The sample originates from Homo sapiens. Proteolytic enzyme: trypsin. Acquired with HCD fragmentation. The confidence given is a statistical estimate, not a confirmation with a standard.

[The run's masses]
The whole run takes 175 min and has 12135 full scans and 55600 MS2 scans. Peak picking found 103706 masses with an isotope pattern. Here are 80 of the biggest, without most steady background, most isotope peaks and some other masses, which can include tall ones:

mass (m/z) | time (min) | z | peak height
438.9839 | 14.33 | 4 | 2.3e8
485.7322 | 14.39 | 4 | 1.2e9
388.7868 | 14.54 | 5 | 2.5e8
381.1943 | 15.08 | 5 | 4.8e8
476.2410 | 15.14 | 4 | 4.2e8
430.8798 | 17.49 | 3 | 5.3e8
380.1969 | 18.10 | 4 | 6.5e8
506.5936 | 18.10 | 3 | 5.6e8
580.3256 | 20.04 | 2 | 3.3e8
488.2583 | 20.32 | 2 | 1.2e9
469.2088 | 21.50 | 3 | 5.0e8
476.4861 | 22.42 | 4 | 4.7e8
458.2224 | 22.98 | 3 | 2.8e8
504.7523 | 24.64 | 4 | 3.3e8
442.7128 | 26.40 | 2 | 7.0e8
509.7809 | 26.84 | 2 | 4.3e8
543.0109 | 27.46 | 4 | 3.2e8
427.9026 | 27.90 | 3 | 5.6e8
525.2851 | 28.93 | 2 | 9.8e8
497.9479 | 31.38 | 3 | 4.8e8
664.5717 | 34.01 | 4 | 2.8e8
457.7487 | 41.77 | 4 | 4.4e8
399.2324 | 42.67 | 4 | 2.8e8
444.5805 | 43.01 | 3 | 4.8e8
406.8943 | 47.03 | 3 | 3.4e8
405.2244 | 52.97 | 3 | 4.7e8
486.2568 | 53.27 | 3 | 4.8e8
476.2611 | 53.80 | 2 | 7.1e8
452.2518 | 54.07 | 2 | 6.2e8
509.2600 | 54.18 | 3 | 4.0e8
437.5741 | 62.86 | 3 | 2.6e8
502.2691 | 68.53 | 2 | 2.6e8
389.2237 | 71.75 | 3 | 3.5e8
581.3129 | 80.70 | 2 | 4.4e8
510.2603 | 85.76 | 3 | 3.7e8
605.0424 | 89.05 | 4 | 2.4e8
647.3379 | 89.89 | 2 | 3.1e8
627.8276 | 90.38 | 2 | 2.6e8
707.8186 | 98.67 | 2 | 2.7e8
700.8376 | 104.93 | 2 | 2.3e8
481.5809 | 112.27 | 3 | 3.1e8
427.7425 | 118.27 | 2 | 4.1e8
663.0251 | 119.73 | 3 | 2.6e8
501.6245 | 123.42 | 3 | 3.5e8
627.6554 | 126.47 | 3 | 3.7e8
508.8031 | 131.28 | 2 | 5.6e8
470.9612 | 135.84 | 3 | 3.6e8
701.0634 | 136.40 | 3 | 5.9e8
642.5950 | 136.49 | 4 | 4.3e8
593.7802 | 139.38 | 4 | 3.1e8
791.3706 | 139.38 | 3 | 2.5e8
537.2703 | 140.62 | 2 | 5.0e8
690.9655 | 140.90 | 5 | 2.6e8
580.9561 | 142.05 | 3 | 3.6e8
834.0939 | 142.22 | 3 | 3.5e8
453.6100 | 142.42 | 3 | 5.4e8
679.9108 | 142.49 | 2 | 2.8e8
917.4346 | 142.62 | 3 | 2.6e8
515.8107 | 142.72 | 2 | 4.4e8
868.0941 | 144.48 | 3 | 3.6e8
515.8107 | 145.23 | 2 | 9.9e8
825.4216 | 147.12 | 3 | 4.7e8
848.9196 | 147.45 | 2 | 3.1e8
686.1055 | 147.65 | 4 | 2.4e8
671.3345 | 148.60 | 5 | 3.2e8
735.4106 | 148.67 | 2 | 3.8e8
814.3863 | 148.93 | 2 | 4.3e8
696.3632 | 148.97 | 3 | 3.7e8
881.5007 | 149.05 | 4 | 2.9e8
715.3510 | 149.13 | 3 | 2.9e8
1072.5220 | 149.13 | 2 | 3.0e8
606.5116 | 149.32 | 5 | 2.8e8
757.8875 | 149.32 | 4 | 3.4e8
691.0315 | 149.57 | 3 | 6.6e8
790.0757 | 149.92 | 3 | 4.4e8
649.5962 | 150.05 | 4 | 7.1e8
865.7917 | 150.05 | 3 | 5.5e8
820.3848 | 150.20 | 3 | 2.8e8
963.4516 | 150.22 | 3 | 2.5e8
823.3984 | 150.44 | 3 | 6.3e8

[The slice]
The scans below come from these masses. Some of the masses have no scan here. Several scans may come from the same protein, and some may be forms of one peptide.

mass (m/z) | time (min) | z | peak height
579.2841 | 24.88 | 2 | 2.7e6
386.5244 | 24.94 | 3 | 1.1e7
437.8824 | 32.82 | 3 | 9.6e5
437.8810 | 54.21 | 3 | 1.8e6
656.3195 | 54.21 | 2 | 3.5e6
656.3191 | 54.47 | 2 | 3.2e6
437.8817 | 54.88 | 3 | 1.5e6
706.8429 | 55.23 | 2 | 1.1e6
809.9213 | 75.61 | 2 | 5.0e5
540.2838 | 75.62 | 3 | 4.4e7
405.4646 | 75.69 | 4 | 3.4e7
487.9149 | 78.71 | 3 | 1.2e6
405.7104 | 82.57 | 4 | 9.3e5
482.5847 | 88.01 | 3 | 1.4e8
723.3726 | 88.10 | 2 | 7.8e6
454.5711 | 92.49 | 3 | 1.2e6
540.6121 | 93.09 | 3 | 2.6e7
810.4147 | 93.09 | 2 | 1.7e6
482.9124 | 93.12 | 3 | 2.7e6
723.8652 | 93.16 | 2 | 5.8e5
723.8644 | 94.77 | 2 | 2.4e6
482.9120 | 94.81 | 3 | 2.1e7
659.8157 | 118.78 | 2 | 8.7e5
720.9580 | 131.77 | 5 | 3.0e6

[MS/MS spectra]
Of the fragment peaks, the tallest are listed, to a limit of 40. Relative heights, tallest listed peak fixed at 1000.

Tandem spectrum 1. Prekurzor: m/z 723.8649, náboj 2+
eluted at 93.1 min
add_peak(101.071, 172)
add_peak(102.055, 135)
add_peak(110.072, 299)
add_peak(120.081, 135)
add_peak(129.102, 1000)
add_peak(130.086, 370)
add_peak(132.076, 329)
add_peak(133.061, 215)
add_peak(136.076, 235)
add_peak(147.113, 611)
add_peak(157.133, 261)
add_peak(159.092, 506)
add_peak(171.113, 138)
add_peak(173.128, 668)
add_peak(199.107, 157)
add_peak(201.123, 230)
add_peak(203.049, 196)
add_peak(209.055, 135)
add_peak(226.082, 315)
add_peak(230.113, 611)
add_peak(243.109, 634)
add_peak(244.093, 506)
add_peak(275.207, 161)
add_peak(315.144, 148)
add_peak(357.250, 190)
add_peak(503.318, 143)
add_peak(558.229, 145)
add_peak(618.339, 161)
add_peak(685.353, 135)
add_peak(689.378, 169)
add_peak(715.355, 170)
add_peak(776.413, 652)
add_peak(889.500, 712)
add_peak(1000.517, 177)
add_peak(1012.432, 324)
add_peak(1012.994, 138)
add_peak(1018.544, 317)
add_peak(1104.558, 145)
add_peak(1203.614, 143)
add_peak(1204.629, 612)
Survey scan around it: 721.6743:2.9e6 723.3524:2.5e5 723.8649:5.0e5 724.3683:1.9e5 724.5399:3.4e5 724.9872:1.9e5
Possible identities:
1. NQWQ[Deamidated]LSADDLKK | 0.99
Source protein: 2',3'-cyclic-nucleotide 3'-phosphodiesterase (CNP, P09543)
Annotated peaks: y1-H2O = 129.102; y8 = 889.500; LS-CO internal = 173.128; y7 = 776.413; b2 = 243.109; y10 = 1204.629; y1 = 147.113; W immonium = 159.092; y1-NH3 = 130.086; y9 = 1018.544; b2-NH3 = 226.082; LS internal = 201.123; y9-H2O = 1000.517; Q immonium = 101.071; precursor-NH3++ = 715.355; y6 = 689.378; y2 = 275.207; y5 = 618.339; QW internal = 315.144; b4 = 558.229; y4 = 503.318

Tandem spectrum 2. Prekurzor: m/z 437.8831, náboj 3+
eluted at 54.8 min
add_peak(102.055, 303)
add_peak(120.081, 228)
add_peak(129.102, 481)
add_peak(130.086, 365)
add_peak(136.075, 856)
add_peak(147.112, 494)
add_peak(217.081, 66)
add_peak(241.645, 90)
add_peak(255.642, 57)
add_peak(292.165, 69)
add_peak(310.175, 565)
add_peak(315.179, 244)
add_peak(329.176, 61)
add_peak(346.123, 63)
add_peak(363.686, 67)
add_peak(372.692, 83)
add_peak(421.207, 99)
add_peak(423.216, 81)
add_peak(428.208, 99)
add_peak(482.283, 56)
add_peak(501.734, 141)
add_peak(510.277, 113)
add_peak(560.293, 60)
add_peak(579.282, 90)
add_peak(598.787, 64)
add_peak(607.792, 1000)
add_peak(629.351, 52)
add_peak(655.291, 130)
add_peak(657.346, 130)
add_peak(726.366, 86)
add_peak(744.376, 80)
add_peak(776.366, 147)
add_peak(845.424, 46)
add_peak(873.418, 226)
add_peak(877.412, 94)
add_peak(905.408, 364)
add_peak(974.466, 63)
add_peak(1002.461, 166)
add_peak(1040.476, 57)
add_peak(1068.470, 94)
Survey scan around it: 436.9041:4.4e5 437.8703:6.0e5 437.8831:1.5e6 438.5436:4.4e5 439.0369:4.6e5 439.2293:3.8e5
Possible identities:
1. PGARGAFSEEYK | 0.99
Source protein: 2',3'-cyclic-nucleotide 3'-phosphodiesterase (CNP, P09543)
Annotated peaks: y11++ = 607.792; Y immonium = 136.075; y2 = 310.175; y1 = 147.112; y1-H2O = 129.102; y1-NH3 = 130.086; E immonium = 102.055; F immonium = 120.081; b9 = 873.418; b10 = 1002.461; b10++ = 501.734; b7 = 657.346; y5 = 655.291; b6 = 510.277; y3-H2O = 421.207; b9-H2O++ = 428.208; y10++ = 579.282; b8-H2O = 726.366; b8++ = 372.692; b8 = 744.376; y2-H2O = 292.165; b8-H2O++ = 363.686; SE internal = 217.081; y11-H2O++ = 598.787; SEE internal = 346.123; a10 = 974.466; b7++ = 329.176; b6++ = 255.642; a6 = 482.283; a7 = 629.351; a9 = 845.424

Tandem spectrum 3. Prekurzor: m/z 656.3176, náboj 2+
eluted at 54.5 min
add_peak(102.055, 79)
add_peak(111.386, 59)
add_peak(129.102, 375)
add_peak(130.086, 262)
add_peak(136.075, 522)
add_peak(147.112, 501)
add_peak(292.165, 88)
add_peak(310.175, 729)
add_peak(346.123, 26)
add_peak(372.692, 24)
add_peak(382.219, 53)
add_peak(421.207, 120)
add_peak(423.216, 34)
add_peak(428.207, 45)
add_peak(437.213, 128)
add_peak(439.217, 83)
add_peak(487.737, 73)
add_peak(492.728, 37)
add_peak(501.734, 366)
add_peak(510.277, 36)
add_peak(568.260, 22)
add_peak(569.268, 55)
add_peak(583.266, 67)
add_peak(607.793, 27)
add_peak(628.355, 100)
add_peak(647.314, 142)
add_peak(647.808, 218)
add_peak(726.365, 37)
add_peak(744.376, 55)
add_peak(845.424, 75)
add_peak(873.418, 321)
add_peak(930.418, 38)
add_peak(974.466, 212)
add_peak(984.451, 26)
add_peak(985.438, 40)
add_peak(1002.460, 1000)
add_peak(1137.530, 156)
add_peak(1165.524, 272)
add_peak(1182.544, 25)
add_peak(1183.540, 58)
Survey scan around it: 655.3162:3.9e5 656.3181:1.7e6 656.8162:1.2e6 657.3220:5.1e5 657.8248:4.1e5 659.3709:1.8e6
The same neutral mass as scan 2, at another charge and at about the same time. Shared peaks include scan 2's b8, b8++, b9, b10, b10++, y1, y2 and y11++.
Possible identities:
1. PGARGAFSEEYK | 0.99
Source protein: 2',3'-cyclic-nucleotide 3'-phosphodiesterase (CNP, P09543)
Annotated peaks: b10 = 1002.460; y2 = 310.175; Y immonium = 136.075; y1 = 147.112; y1-H2O = 129.102; b10++ = 501.734; b9 = 873.418; b11 = 1165.524; y1-NH3 = 130.086; precursor-NH3++ = 647.808; a10 = 974.466; a11 = 1137.530; precursor-H2O++ = 647.314; b9++ = 437.213; y3-H2O = 421.207; y2-H2O = 292.165; y3 = 439.217; E immonium = 102.055; a9 = 845.424; b11++ = 583.266; b8 = 744.376; b4 = 382.219; b9-H2O++ = 428.207; b10-NH3 = 985.438; y8 = 930.418; b10-H2O++ = 492.728; b8-H2O = 726.365; b6 = 510.277; y11++ = 607.793; SEE internal = 346.123; b10-H2O = 984.451; b8++ = 372.692; y4 = 568.260

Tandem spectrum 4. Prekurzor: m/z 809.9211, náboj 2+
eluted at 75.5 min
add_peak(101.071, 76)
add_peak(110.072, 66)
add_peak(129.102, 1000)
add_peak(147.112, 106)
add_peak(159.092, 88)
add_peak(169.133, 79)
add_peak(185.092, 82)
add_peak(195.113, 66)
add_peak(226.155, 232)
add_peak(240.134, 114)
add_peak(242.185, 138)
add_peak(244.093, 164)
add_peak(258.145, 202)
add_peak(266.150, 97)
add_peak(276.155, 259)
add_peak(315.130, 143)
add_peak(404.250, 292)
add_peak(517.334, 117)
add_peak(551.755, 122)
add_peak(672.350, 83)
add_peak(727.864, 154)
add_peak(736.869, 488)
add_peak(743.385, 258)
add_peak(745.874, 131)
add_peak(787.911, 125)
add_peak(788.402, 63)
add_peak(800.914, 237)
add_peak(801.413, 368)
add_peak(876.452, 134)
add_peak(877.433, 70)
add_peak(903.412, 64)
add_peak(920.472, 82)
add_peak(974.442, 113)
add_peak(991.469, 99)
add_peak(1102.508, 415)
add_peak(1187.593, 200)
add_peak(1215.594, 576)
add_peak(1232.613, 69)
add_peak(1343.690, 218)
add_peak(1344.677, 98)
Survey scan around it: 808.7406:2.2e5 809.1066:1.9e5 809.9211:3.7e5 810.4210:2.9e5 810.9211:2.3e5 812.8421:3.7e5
Possible identities:
1. TAWRLDC[Carbamidomethyl]AQLKEK | 0.99
Source protein: 2',3'-cyclic-nucleotide 3'-phosphodiesterase (CNP, P09543)
Annotated peaks: y1-H2O = 129.102; b10 = 1215.594; b12++ = 736.869; b9 = 1102.508; precursor-NH3++ = 801.413; y3 = 404.250; y2 = 276.155; b6 = 743.385; precursor-H2O++ = 800.914; b11 = 1343.690; y2-H2O = 258.145; a10 = 1187.593; b12-H2O++ = 727.864; LK internal = 242.185; y7 = 876.452; b9++ = 551.755; y4 = 517.334; b8 = 974.442; y1 = 147.112; W immonium = 159.092; b11++ = 672.350; Q immonium = 101.071; b7 = 903.412

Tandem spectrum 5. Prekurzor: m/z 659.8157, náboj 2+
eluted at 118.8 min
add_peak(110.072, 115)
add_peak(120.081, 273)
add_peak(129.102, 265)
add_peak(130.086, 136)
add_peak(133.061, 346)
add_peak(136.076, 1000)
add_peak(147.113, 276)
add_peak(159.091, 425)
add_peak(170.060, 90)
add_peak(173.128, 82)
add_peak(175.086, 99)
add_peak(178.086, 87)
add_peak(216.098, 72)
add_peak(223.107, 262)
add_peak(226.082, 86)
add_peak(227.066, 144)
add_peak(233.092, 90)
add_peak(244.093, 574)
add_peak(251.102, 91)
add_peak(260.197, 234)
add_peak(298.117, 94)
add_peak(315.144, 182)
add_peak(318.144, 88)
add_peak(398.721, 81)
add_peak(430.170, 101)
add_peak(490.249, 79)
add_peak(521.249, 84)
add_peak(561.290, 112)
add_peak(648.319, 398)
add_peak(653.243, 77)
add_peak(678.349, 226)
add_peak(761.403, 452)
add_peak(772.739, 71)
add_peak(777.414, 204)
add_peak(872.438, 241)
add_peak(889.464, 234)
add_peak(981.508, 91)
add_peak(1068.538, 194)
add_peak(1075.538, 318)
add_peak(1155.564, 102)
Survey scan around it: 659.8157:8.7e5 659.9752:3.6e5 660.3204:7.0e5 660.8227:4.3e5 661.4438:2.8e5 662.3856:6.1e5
Relative to scan 1, the neutral mass is about 128.10 Da lighter. Recurring here: that scan's y1. Shifted by that mass: that scan's y5 to 490.249 (y4 here), y6 to 561.290 (y5 here), y7 to 648.319 (y6 here), y8 to 761.403 (y7 here).
Possible identities:
1. N[Deamidated]QWQLSADDLK | 0.90
2. NQ[Deamidated]WQLSADDLK | 0.10
The peaks do not settle the modification site.
Source protein: 2',3'-cyclic-nucleotide 3'-phosphodiesterase (CNP, P09543)
Annotated peaks, assuming the first: b2 = 244.093; y7 = 761.403; W immonium = 159.091; y6 = 648.319; y9 = 1075.538; y1 = 147.113; y1-H2O = 129.102; y8-NH3 = 872.438; y8 = 889.464; y2 = 260.197; QW internal = 315.144; b2-NH3 = 227.066; y1-NH3 = 130.086; y5 = 561.290; b3 = 430.170; b2-H2O = 226.082; y4 = 490.249; a2 = 216.098

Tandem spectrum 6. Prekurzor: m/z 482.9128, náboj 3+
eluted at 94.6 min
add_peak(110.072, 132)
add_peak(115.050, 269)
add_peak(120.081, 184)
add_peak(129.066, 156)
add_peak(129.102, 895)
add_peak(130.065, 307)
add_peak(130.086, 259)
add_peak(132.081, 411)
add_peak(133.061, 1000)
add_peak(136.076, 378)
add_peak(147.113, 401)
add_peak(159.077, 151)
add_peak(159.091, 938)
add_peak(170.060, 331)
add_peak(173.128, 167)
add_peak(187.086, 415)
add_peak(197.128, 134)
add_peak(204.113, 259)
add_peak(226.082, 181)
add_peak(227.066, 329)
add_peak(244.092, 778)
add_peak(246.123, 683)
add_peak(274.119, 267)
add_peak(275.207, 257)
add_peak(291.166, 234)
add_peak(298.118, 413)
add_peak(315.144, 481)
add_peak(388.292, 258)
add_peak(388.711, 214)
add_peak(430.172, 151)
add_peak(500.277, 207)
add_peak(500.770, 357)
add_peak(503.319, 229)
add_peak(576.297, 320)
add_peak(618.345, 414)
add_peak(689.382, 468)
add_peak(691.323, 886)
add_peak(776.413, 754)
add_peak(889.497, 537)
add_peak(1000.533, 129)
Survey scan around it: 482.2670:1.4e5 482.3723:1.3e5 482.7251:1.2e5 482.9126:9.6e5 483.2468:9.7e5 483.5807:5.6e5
Same neutral mass as scan 1, at another charge. A modification may sit on another residue here, which would move the fragments between the two sites. Recurring here: that scan's y1, y2, y4, y5, y6, y7 and y8.
Possible identities:
1. N[Deamidated]QWQLSADDLKK | 0.85
2. NQ[Deamidated]WQLSADDLKK | 0.10
The peaks do not settle the modification site.
Source protein: 2',3'-cyclic-nucleotide 3'-phosphodiesterase (CNP, P09543)
Annotated peaks, assuming the first: W immonium = 159.091; y1-H2O = 129.102; b2 = 244.092; y7 = 776.413; y8 = 889.497; QW internal = 315.144; y6 = 689.382; y5 = 618.345; y1 = 147.113; y9-NH3++ = 500.770; b2-NH3 = 227.066; y1-NH3 = 130.086; y3 = 388.292; y2 = 275.207; y4 = 503.319; y7++ = 388.711; y9-H2O++ = 500.277; b2-H2O = 226.082; b3 = 430.172; SA internal = 159.077; y9-NH3 = 1000.533

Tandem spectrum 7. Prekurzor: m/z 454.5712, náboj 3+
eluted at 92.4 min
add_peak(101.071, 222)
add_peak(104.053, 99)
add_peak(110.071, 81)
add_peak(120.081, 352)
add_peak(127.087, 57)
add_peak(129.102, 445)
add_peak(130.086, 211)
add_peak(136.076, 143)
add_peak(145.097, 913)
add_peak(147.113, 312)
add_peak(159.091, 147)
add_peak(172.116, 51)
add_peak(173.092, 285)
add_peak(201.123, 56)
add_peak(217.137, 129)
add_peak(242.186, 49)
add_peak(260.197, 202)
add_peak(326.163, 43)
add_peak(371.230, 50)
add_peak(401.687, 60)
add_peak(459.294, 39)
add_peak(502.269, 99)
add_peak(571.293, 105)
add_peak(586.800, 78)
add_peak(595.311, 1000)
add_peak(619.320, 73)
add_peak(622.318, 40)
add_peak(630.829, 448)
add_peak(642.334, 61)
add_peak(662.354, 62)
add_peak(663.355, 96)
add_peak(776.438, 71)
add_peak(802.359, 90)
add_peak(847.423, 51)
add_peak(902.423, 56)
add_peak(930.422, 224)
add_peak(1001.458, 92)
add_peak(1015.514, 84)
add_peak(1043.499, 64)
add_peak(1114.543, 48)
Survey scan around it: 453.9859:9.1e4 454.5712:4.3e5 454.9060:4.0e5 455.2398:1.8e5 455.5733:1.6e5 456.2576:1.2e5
Compared with scan 4, this peptide measures about 257.14 Da lighter. The peaks in common include that scan's y1. Moved by the same mass: scan 4's y4 to 260.197 (y2 here), y7 to 619.320 (y5 here).
Possible identities:
1. TAWRLDC[Carbamidomethyl]AQLK | 0.99
Source protein: 2',3'-cyclic-nucleotide 3'-phosphodiesterase (CNP, P09543)
Annotated peaks: y9++ = 595.311; a2 = 145.097; y10++ = 630.829; y1-H2O = 129.102; y1 = 147.113; b2 = 173.092; Q immonium = 101.071; y1-NH3 = 130.086; y2 = 260.197; W immonium = 159.091; y8++ = 502.269; y9-NH3++ = 586.800; y5 = 619.320; y7 = 847.423; y3-NH3 = 371.230; y2-H2O = 242.186; y10-NH3++ = 622.318; y4 = 459.294

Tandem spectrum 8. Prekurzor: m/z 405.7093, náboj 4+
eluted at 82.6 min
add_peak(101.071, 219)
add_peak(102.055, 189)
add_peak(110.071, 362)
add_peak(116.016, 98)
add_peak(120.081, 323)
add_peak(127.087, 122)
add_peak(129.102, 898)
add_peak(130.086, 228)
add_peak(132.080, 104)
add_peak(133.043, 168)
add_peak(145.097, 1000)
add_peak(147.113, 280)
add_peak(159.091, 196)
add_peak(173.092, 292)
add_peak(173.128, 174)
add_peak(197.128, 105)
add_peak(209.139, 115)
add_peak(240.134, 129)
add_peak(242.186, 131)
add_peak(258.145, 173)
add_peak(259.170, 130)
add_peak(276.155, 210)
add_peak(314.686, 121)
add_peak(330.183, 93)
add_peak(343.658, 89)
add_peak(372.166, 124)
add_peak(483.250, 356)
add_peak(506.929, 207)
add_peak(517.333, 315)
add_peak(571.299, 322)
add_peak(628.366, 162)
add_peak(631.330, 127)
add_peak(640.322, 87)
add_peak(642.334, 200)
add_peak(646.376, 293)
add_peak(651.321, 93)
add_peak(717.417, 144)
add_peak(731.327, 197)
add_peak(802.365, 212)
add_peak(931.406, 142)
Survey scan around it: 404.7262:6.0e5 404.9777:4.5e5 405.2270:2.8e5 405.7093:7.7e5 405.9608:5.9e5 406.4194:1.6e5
Compared with scan 4, the neutral mass is about 0.98 Da heavier. The peaks in common include that scan's y1, y2 and y4.
Possible identities:
1. TAWRLDC[Carbamidomethyl]AQ[Deamidated]LKEK | 0.70
2. TAWR[Deamidated]LDC[Carbamidomethyl]AQLKEK | 0.25
The peaks do not settle the modification site.
Source protein: 2',3'-cyclic-nucleotide 3'-phosphodiesterase (CNP, P09543)
Annotated peaks, assuming the first: a2 = 145.097; y1-H2O = 129.102; y11+++ = 483.250; WRLD internal = 571.299; y4 = 517.333; y5 = 646.376; b2 = 173.092; y1 = 147.113; y1-NH3 = 130.086; y2 = 276.155; y12+++ = 506.929; W immonium = 159.091; E immonium = 102.055; y2-H2O = 258.145; C(cam) immonium = 133.043; y6 = 717.417; LK internal = 242.186; y4++ = 259.170; y10++ = 631.330; b5++ = 314.686

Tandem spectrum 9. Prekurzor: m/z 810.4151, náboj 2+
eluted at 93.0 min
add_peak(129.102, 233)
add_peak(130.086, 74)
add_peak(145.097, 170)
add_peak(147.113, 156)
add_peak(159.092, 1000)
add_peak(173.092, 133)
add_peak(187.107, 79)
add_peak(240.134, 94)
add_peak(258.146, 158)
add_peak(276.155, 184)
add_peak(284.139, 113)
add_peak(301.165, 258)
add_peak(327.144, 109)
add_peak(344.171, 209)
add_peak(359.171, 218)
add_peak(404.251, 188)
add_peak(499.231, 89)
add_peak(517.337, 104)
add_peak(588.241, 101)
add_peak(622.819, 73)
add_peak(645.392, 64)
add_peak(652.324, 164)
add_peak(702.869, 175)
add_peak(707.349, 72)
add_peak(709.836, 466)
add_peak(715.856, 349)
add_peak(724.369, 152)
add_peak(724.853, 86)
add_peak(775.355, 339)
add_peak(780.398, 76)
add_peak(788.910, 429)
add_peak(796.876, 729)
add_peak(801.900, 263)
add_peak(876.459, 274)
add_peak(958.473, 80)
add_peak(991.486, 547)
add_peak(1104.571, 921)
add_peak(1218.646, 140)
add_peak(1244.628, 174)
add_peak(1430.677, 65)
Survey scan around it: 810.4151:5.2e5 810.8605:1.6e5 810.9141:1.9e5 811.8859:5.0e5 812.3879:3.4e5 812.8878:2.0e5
Compared with scan 4, this peptide measures about 0.99 Da heavier. Recurring here: that scan's y1, y2, y3, y4 and y7.
Possible identities:
1. TAWR[Deamidated]LDC[Carbamidomethyl]AQLKEK | 0.90
Source protein: 2',3'-cyclic-nucleotide 3'-phosphodiesterase (CNP, P09543)
Annotated peaks: W immonium = 159.092; y9 = 1104.571; y8 = 991.486; y11-NH3++ = 715.856; y7 = 876.459; precursor-NH3++ = 801.900; y1-H2O = 129.102; b3 = 359.171; WR[Deamidated] internal = 344.171; y3 = 404.251; y2 = 276.155; y10-NH3 = 1244.628; a2 = 145.097; y2-H2O = 258.146; y1 = 147.113; y11++ = 724.369; b2 = 173.092; y4 = 517.337; b4-NH3 = 499.231; y1-NH3 = 130.086; y10-NH3++ = 622.819; y5 = 645.392

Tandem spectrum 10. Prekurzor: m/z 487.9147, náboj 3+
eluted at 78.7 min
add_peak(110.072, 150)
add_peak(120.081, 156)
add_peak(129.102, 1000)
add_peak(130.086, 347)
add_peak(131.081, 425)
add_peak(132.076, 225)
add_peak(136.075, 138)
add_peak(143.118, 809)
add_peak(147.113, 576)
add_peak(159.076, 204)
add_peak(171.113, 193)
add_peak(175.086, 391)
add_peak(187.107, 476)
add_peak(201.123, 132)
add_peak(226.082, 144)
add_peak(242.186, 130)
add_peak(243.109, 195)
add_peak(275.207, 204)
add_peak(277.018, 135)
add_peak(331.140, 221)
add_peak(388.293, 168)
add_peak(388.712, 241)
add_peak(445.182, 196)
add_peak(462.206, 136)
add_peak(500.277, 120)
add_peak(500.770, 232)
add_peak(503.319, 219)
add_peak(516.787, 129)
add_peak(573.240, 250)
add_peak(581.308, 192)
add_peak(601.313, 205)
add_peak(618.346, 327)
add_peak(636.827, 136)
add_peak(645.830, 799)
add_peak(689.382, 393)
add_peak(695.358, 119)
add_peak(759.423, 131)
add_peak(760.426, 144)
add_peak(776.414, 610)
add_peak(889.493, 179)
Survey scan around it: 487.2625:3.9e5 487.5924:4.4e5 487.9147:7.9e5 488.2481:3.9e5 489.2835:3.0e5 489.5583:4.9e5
Against scan 6, the neutral mass is about 15.01 Da heavier. The peaks in common include scan 6's y2, y3, y4, y5, y6, y7, y7++ and y8. Shifted by that mass: scan 6's b3 to 445.182.
Possible identities:
1. NQW[Oxidation]QLSADDLKK | 0.90
Source protein: 2',3'-cyclic-nucleotide 3'-phosphodiesterase (CNP, P09543)
Annotated peaks: y1-H2O = 129.102; y7 = 776.414; y1 = 147.113; SA-CO internal = 131.081; y6 = 689.382; y1-NH3 = 130.086; y5 = 618.346; b4 = 573.240; y7++ = 388.712; y9-NH3++ = 500.770; QW[Oxidation] internal = 331.140; y4 = 503.319; y5-NH3 = 601.313; y2 = 275.207; SA internal = 159.076; b3 = 445.182; b2 = 243.109; y8 = 889.493; y3 = 388.293; b2-NH3 = 226.082; LS internal = 201.123; LK internal = 242.186; y9-H2O++ = 500.277

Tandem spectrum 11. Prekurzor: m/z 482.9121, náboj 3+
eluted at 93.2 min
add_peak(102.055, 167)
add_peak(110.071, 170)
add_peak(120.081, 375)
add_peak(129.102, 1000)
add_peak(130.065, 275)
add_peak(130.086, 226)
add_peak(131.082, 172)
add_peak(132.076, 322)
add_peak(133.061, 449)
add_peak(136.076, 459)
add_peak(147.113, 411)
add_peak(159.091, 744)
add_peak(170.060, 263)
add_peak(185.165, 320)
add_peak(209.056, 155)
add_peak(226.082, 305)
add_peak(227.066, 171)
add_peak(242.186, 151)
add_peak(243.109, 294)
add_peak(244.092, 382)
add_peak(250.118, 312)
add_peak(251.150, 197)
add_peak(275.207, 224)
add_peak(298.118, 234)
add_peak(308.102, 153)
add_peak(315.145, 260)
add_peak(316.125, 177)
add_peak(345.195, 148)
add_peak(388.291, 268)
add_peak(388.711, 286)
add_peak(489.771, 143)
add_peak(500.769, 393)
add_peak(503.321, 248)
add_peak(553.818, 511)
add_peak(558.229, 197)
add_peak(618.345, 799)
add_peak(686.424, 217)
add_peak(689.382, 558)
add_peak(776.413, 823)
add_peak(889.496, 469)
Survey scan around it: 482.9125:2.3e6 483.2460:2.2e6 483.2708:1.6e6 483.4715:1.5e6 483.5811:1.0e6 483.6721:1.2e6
The same neutral mass as scan 1, in a different charge state and at about the same time. A modification may sit on another residue here, which would move the fragments between the two sites. Shared peaks include that scan's b4, y1, y2, y4, y5, y6, y7 and y8.
Possible identities:
1. N[Deamidated]QWQLSADDLKK | 0.90
2. NQ[Deamidated]WQLSADDLKK | 0.05
The peaks do not settle the modification site.
Source protein: 2',3'-cyclic-nucleotide 3'-phosphodiesterase (CNP, P09543)
Annotated peaks, assuming the first: y1-H2O = 129.102; y7 = 776.413; y5 = 618.345; W immonium = 159.091; y6 = 689.382; y8 = 889.496; y1 = 147.113; y9-NH3++ = 500.769; b2 = 244.092; b2-H2O = 226.082; y7++ = 388.711; y3 = 388.291; QW internal = 315.145; y4 = 503.321; y1-NH3 = 130.086; y2 = 275.207; b4 = 558.229; b2-NH3 = 227.066; LK internal = 242.186; y6++ = 345.195

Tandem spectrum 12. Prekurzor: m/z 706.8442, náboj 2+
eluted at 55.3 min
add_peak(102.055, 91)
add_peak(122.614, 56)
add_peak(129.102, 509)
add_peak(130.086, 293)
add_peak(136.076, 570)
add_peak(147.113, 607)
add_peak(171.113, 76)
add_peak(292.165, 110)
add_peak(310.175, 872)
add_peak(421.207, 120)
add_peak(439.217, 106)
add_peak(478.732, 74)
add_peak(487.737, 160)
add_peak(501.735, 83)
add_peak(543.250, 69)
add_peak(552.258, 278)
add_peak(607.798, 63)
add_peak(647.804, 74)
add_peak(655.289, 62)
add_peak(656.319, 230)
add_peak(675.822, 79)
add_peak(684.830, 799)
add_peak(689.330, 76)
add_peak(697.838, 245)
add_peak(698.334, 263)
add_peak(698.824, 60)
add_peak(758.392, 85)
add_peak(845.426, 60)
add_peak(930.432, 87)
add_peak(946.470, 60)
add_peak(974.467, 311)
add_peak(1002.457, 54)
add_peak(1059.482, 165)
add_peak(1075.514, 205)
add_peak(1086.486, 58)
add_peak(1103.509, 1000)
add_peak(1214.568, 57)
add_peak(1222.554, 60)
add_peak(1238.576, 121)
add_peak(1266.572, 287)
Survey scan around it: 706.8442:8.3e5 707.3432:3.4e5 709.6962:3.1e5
Against scan 2, this peptide measures about 101.05 Da heavier. The peaks in common include scan 2's y1, y2, y5 and y11++. Moved by the same mass, divided by the ion's charge: that scan's b7 to 758.392 (b8 here), b8 to 845.426 (b9 here), b9 to 974.467 (b10 here), b10 to 1103.509 (b11 here), b10++ to 552.258 (b11++ here).
Possible identities:
1. TPGARGAFSEEYK | 0.99
Source protein: 2',3'-cyclic-nucleotide 3'-phosphodiesterase (CNP, P09543)
Annotated peaks: b11 = 1103.509; y2 = 310.175; y1 = 147.113; Y immonium = 136.076; y1-H2O = 129.102; b10 = 974.467; y1-NH3 = 130.086; b12 = 1266.572; b11++ = 552.258; precursor-NH3++ = 698.334; precursor-H2O++ = 697.838; y12++ = 656.319; a11 = 1075.514; b10++ = 487.737; a12 = 1238.576; y3-H2O = 421.207; y2-H2O = 292.165; y3 = 439.217; E immonium = 102.055; b8 = 758.392; a2 = 171.113; b10-H2O++ = 478.732; y12-NH3++ = 647.804; b11-H2O++ = 543.250; y11++ = 607.798; y5 = 655.289; b9 = 845.426; a10 = 946.470; b11-NH3 = 1086.486; y11 = 1214.568

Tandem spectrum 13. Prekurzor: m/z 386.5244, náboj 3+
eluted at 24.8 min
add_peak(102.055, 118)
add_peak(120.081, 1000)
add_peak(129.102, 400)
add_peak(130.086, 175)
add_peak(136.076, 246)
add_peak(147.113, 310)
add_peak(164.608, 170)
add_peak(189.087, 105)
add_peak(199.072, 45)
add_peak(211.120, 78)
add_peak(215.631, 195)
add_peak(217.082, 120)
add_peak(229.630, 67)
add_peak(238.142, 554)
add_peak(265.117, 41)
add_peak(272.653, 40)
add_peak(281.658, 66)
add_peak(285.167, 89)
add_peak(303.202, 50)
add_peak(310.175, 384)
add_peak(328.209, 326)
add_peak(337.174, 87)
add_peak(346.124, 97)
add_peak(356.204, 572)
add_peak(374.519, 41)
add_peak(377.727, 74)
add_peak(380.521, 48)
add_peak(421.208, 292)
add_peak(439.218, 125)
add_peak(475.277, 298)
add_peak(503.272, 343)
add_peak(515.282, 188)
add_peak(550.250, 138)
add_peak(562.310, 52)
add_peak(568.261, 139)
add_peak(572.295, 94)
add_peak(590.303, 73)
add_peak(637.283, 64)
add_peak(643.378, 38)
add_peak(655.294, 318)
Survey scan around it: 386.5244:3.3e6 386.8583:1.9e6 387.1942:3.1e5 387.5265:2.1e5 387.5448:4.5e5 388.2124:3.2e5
Compared with scan 3, this peptide measures about 154.07 Da lighter. Recurring here: that scan's y1, y2, y3 and y4. Shifted by that mass: that scan's b6 to 356.204 (b4 here), b8 to 590.303 (b6 here).
Possible identities:
1. ARGAFSEEYK | 0.99
Source protein: 2',3'-cyclic-nucleotide 3'-phosphodiesterase (CNP, P09543)
Annotated peaks: F immonium = 120.081; b4 = 356.204; y1-H2O = 129.102; y2 = 310.175; b5 = 503.272; a4 = 328.209; y5 = 655.294; y1 = 147.113; a5 = 475.277; y3-H2O = 421.208; Y immonium = 136.076; y1-NH3 = 130.086; y4 = 568.261; y4-H2O = 550.250; y3 = 439.218; SE internal = 217.082; E immonium = 102.055; SE-CO internal = 189.087; SEE internal = 346.124; b6-H2O = 572.295; b3 = 285.167; b2-NH3 = 211.120; b6 = 590.303; y5-H2O = 637.283; a6 = 562.310; precursor-H2O+++ = 380.521; SE-H2O internal = 199.072

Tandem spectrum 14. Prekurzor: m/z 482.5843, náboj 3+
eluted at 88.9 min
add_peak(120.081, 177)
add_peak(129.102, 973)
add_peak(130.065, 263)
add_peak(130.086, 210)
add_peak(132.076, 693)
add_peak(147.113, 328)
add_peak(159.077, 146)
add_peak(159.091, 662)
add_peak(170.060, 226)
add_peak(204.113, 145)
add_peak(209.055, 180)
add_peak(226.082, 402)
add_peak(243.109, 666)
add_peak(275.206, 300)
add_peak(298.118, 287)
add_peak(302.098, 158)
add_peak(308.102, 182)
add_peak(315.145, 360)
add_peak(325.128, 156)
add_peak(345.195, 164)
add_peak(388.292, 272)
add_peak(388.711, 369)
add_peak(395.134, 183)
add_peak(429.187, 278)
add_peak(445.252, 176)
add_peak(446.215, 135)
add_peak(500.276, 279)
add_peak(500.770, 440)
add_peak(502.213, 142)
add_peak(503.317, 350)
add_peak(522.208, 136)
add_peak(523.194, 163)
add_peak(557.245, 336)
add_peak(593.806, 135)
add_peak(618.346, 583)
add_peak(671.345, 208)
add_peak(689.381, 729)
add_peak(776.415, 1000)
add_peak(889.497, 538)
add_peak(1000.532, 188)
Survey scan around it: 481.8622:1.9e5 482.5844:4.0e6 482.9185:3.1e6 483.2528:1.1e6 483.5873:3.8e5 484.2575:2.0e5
Relative to scan 11, the neutral mass is about 0.98 Da lighter. Shared peaks include that scan's y3, y4, y5, y6, y6++, y7, y7++ and y8. Shifted by that mass: scan 11's b2 to 243.109, b4 to 557.245.
Possible identities:
1. NQWQLSADDLKK | 0.99
Source protein: 2',3'-cyclic-nucleotide 3'-phosphodiesterase (CNP, P09543)
Annotated peaks: y7 = 776.415; y1-H2O = 129.102; y6 = 689.381; b2 = 243.109; W immonium = 159.091; y5 = 618.346; y8 = 889.497; y9-NH3++ = 500.770; b2-NH3 = 226.082; y7++ = 388.711; QW internal = 315.145; y4 = 503.317; b4 = 557.245; y1 = 147.113; y2 = 275.206; y9-H2O++ = 500.276; b3 = 429.187; y3 = 388.292; y1-NH3 = 130.086; y9-NH3 = 1000.532; y8++ = 445.252; y6++ = 345.195; ADD internal = 302.098; SA internal = 159.077; y10-NH3++ = 593.806

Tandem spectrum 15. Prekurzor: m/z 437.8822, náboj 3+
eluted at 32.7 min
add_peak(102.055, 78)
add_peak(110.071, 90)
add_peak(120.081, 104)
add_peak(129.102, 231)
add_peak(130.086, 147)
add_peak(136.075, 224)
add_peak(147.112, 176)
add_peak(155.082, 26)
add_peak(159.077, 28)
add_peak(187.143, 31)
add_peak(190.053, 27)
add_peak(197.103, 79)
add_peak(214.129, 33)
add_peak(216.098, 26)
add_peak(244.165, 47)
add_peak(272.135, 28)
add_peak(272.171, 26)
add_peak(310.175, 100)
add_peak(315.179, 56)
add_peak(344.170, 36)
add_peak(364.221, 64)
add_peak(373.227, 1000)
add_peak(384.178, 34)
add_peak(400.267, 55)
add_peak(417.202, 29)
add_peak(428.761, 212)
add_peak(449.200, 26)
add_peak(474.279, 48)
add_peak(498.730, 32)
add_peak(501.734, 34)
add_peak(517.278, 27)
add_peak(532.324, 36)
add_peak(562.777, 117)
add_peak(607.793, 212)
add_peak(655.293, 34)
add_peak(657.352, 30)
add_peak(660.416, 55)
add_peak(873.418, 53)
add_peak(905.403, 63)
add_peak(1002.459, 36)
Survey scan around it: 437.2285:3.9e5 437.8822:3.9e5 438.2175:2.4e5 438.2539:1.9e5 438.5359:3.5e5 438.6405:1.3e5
Same precursor as scan 2, but 22 min earlier. The peaks in common include that scan's b7, b9, b10, b10++, y1, y2, y5 and y11++.
Possible identities:
1. PGARGAFSEEYK | 0.99
Source protein: 2',3'-cyclic-nucleotide 3'-phosphodiesterase (CNP, P09543)
Annotated peaks: y1-H2O = 129.102; Y immonium = 136.075; y11++ = 607.793; y1 = 147.112; y1-NH3 = 130.086; F immonium = 120.081; y2 = 310.175; E immonium = 102.055; b9 = 873.418; b10 = 1002.459; b10++ = 501.734; y5 = 655.293; b7 = 657.352; b2 = 155.082

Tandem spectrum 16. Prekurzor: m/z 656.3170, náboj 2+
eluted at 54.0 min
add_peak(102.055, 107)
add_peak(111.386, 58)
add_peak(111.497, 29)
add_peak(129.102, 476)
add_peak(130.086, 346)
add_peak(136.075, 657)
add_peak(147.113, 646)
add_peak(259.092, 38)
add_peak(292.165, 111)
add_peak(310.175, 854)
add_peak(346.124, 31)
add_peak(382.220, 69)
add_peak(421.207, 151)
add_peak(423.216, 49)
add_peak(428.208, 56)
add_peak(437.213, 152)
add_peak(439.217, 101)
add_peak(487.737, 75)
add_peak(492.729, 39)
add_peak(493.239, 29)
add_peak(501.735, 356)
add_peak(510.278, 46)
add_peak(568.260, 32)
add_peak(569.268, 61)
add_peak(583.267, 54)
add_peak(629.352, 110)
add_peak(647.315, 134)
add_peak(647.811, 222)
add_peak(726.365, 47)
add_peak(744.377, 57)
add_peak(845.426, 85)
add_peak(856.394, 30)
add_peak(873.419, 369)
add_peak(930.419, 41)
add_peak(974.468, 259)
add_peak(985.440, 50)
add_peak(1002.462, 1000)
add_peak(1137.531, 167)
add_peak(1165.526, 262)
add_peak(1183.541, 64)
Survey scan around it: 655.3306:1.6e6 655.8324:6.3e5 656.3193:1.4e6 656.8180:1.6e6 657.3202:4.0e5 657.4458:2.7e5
The same precursor as scan 3. Recurring here: that scan's b10++, b11, b11++, y1, y2, y3, y4 and y8.
Possible identities:
1. PGARGAFSEEYK | 0.99
Source protein: 2',3'-cyclic-nucleotide 3'-phosphodiesterase (CNP, P09543)
Annotated peaks: b10 = 1002.462; y2 = 310.175; Y immonium = 136.075; y1 = 147.113; y1-H2O = 129.102; b9 = 873.419; b10++ = 501.735; y1-NH3 = 130.086; b11 = 1165.526; a10 = 974.468; precursor-NH3++ = 647.811; a11 = 1137.531; b9++ = 437.213; y3-H2O = 421.207; precursor-H2O++ = 647.315; y2-H2O = 292.165; E immonium = 102.055; y3 = 439.217; a9 = 845.426; b4 = 382.220; b8 = 744.377; b9-H2O++ = 428.208; b11++ = 583.267; b10-NH3 = 985.440; b8-H2O = 726.365; b6 = 510.278; y8 = 930.419; b10-H2O++ = 492.729; EE internal = 259.092; y4 = 568.260; SEE internal = 346.124; b9-NH3 = 856.394

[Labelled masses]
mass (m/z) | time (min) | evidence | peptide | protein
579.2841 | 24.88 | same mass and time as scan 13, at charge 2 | ARGAFSEEYK | CNP
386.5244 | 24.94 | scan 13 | ARGAFSEEYK | CNP
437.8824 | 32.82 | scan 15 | PGARGAFSEEYK | CNP
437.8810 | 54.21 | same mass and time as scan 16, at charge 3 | PGARGAFSEEYK | CNP
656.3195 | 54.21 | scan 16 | PGARGAFSEEYK | CNP
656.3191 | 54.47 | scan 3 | PGARGAFSEEYK | CNP
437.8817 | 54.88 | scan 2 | PGARGAFSEEYK | CNP
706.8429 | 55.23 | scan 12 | TPGARGAFSEEYK | CNP
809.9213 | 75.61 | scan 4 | TAWRLDC[Carbamidomethyl]AQLKEK | CNP
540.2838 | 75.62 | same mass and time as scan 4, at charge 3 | TAWRLDC[Carbamidomethyl]AQLKEK | CNP
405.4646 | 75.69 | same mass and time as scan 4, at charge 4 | TAWRLDC[Carbamidomethyl]AQLKEK | CNP
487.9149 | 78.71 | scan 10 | NQW[Oxidation]QLSADDLKK | CNP
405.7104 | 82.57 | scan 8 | TAWRLDC[Carbamidomethyl]AQ[Deamidated]LKEK (site uncertain) | CNP
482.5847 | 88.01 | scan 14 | NQWQLSADDLKK | CNP
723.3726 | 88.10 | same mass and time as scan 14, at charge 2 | NQWQLSADDLKK | CNP
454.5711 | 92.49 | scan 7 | TAWRLDC[Carbamidomethyl]AQLK | CNP
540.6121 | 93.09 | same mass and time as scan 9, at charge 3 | TAWR[Deamidated]LDC[Carbamidomethyl]AQLKEK | CNP
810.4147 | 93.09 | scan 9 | TAWR[Deamidated]LDC[Carbamidomethyl]AQLKEK | CNP
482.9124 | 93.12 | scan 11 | N[Deamidated]QWQLSADDLKK (site uncertain) | CNP
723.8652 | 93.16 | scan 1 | NQWQ[Deamidated]LSADDLKK | CNP
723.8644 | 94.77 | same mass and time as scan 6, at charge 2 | N[Deamidated]QWQLSADDLKK (site uncertain) | CNP
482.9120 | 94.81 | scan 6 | N[Deamidated]QWQLSADDLKK (site uncertain) | CNP
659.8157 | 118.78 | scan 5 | N[Deamidated]QWQLSADDLK (site uncertain) | CNP
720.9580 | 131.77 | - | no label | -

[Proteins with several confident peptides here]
- Scans 1, 2, 3, 4, 5, 6, 7, 8, 9, 10, 11, 12, 13, 14, 15 and 16: 7 peptides of 2',3'-cyclic-nucleotide 3'-phosphodiesterase (CNP, P09543). These scans cover residues 89-101 and 152-176 of its 421 residues.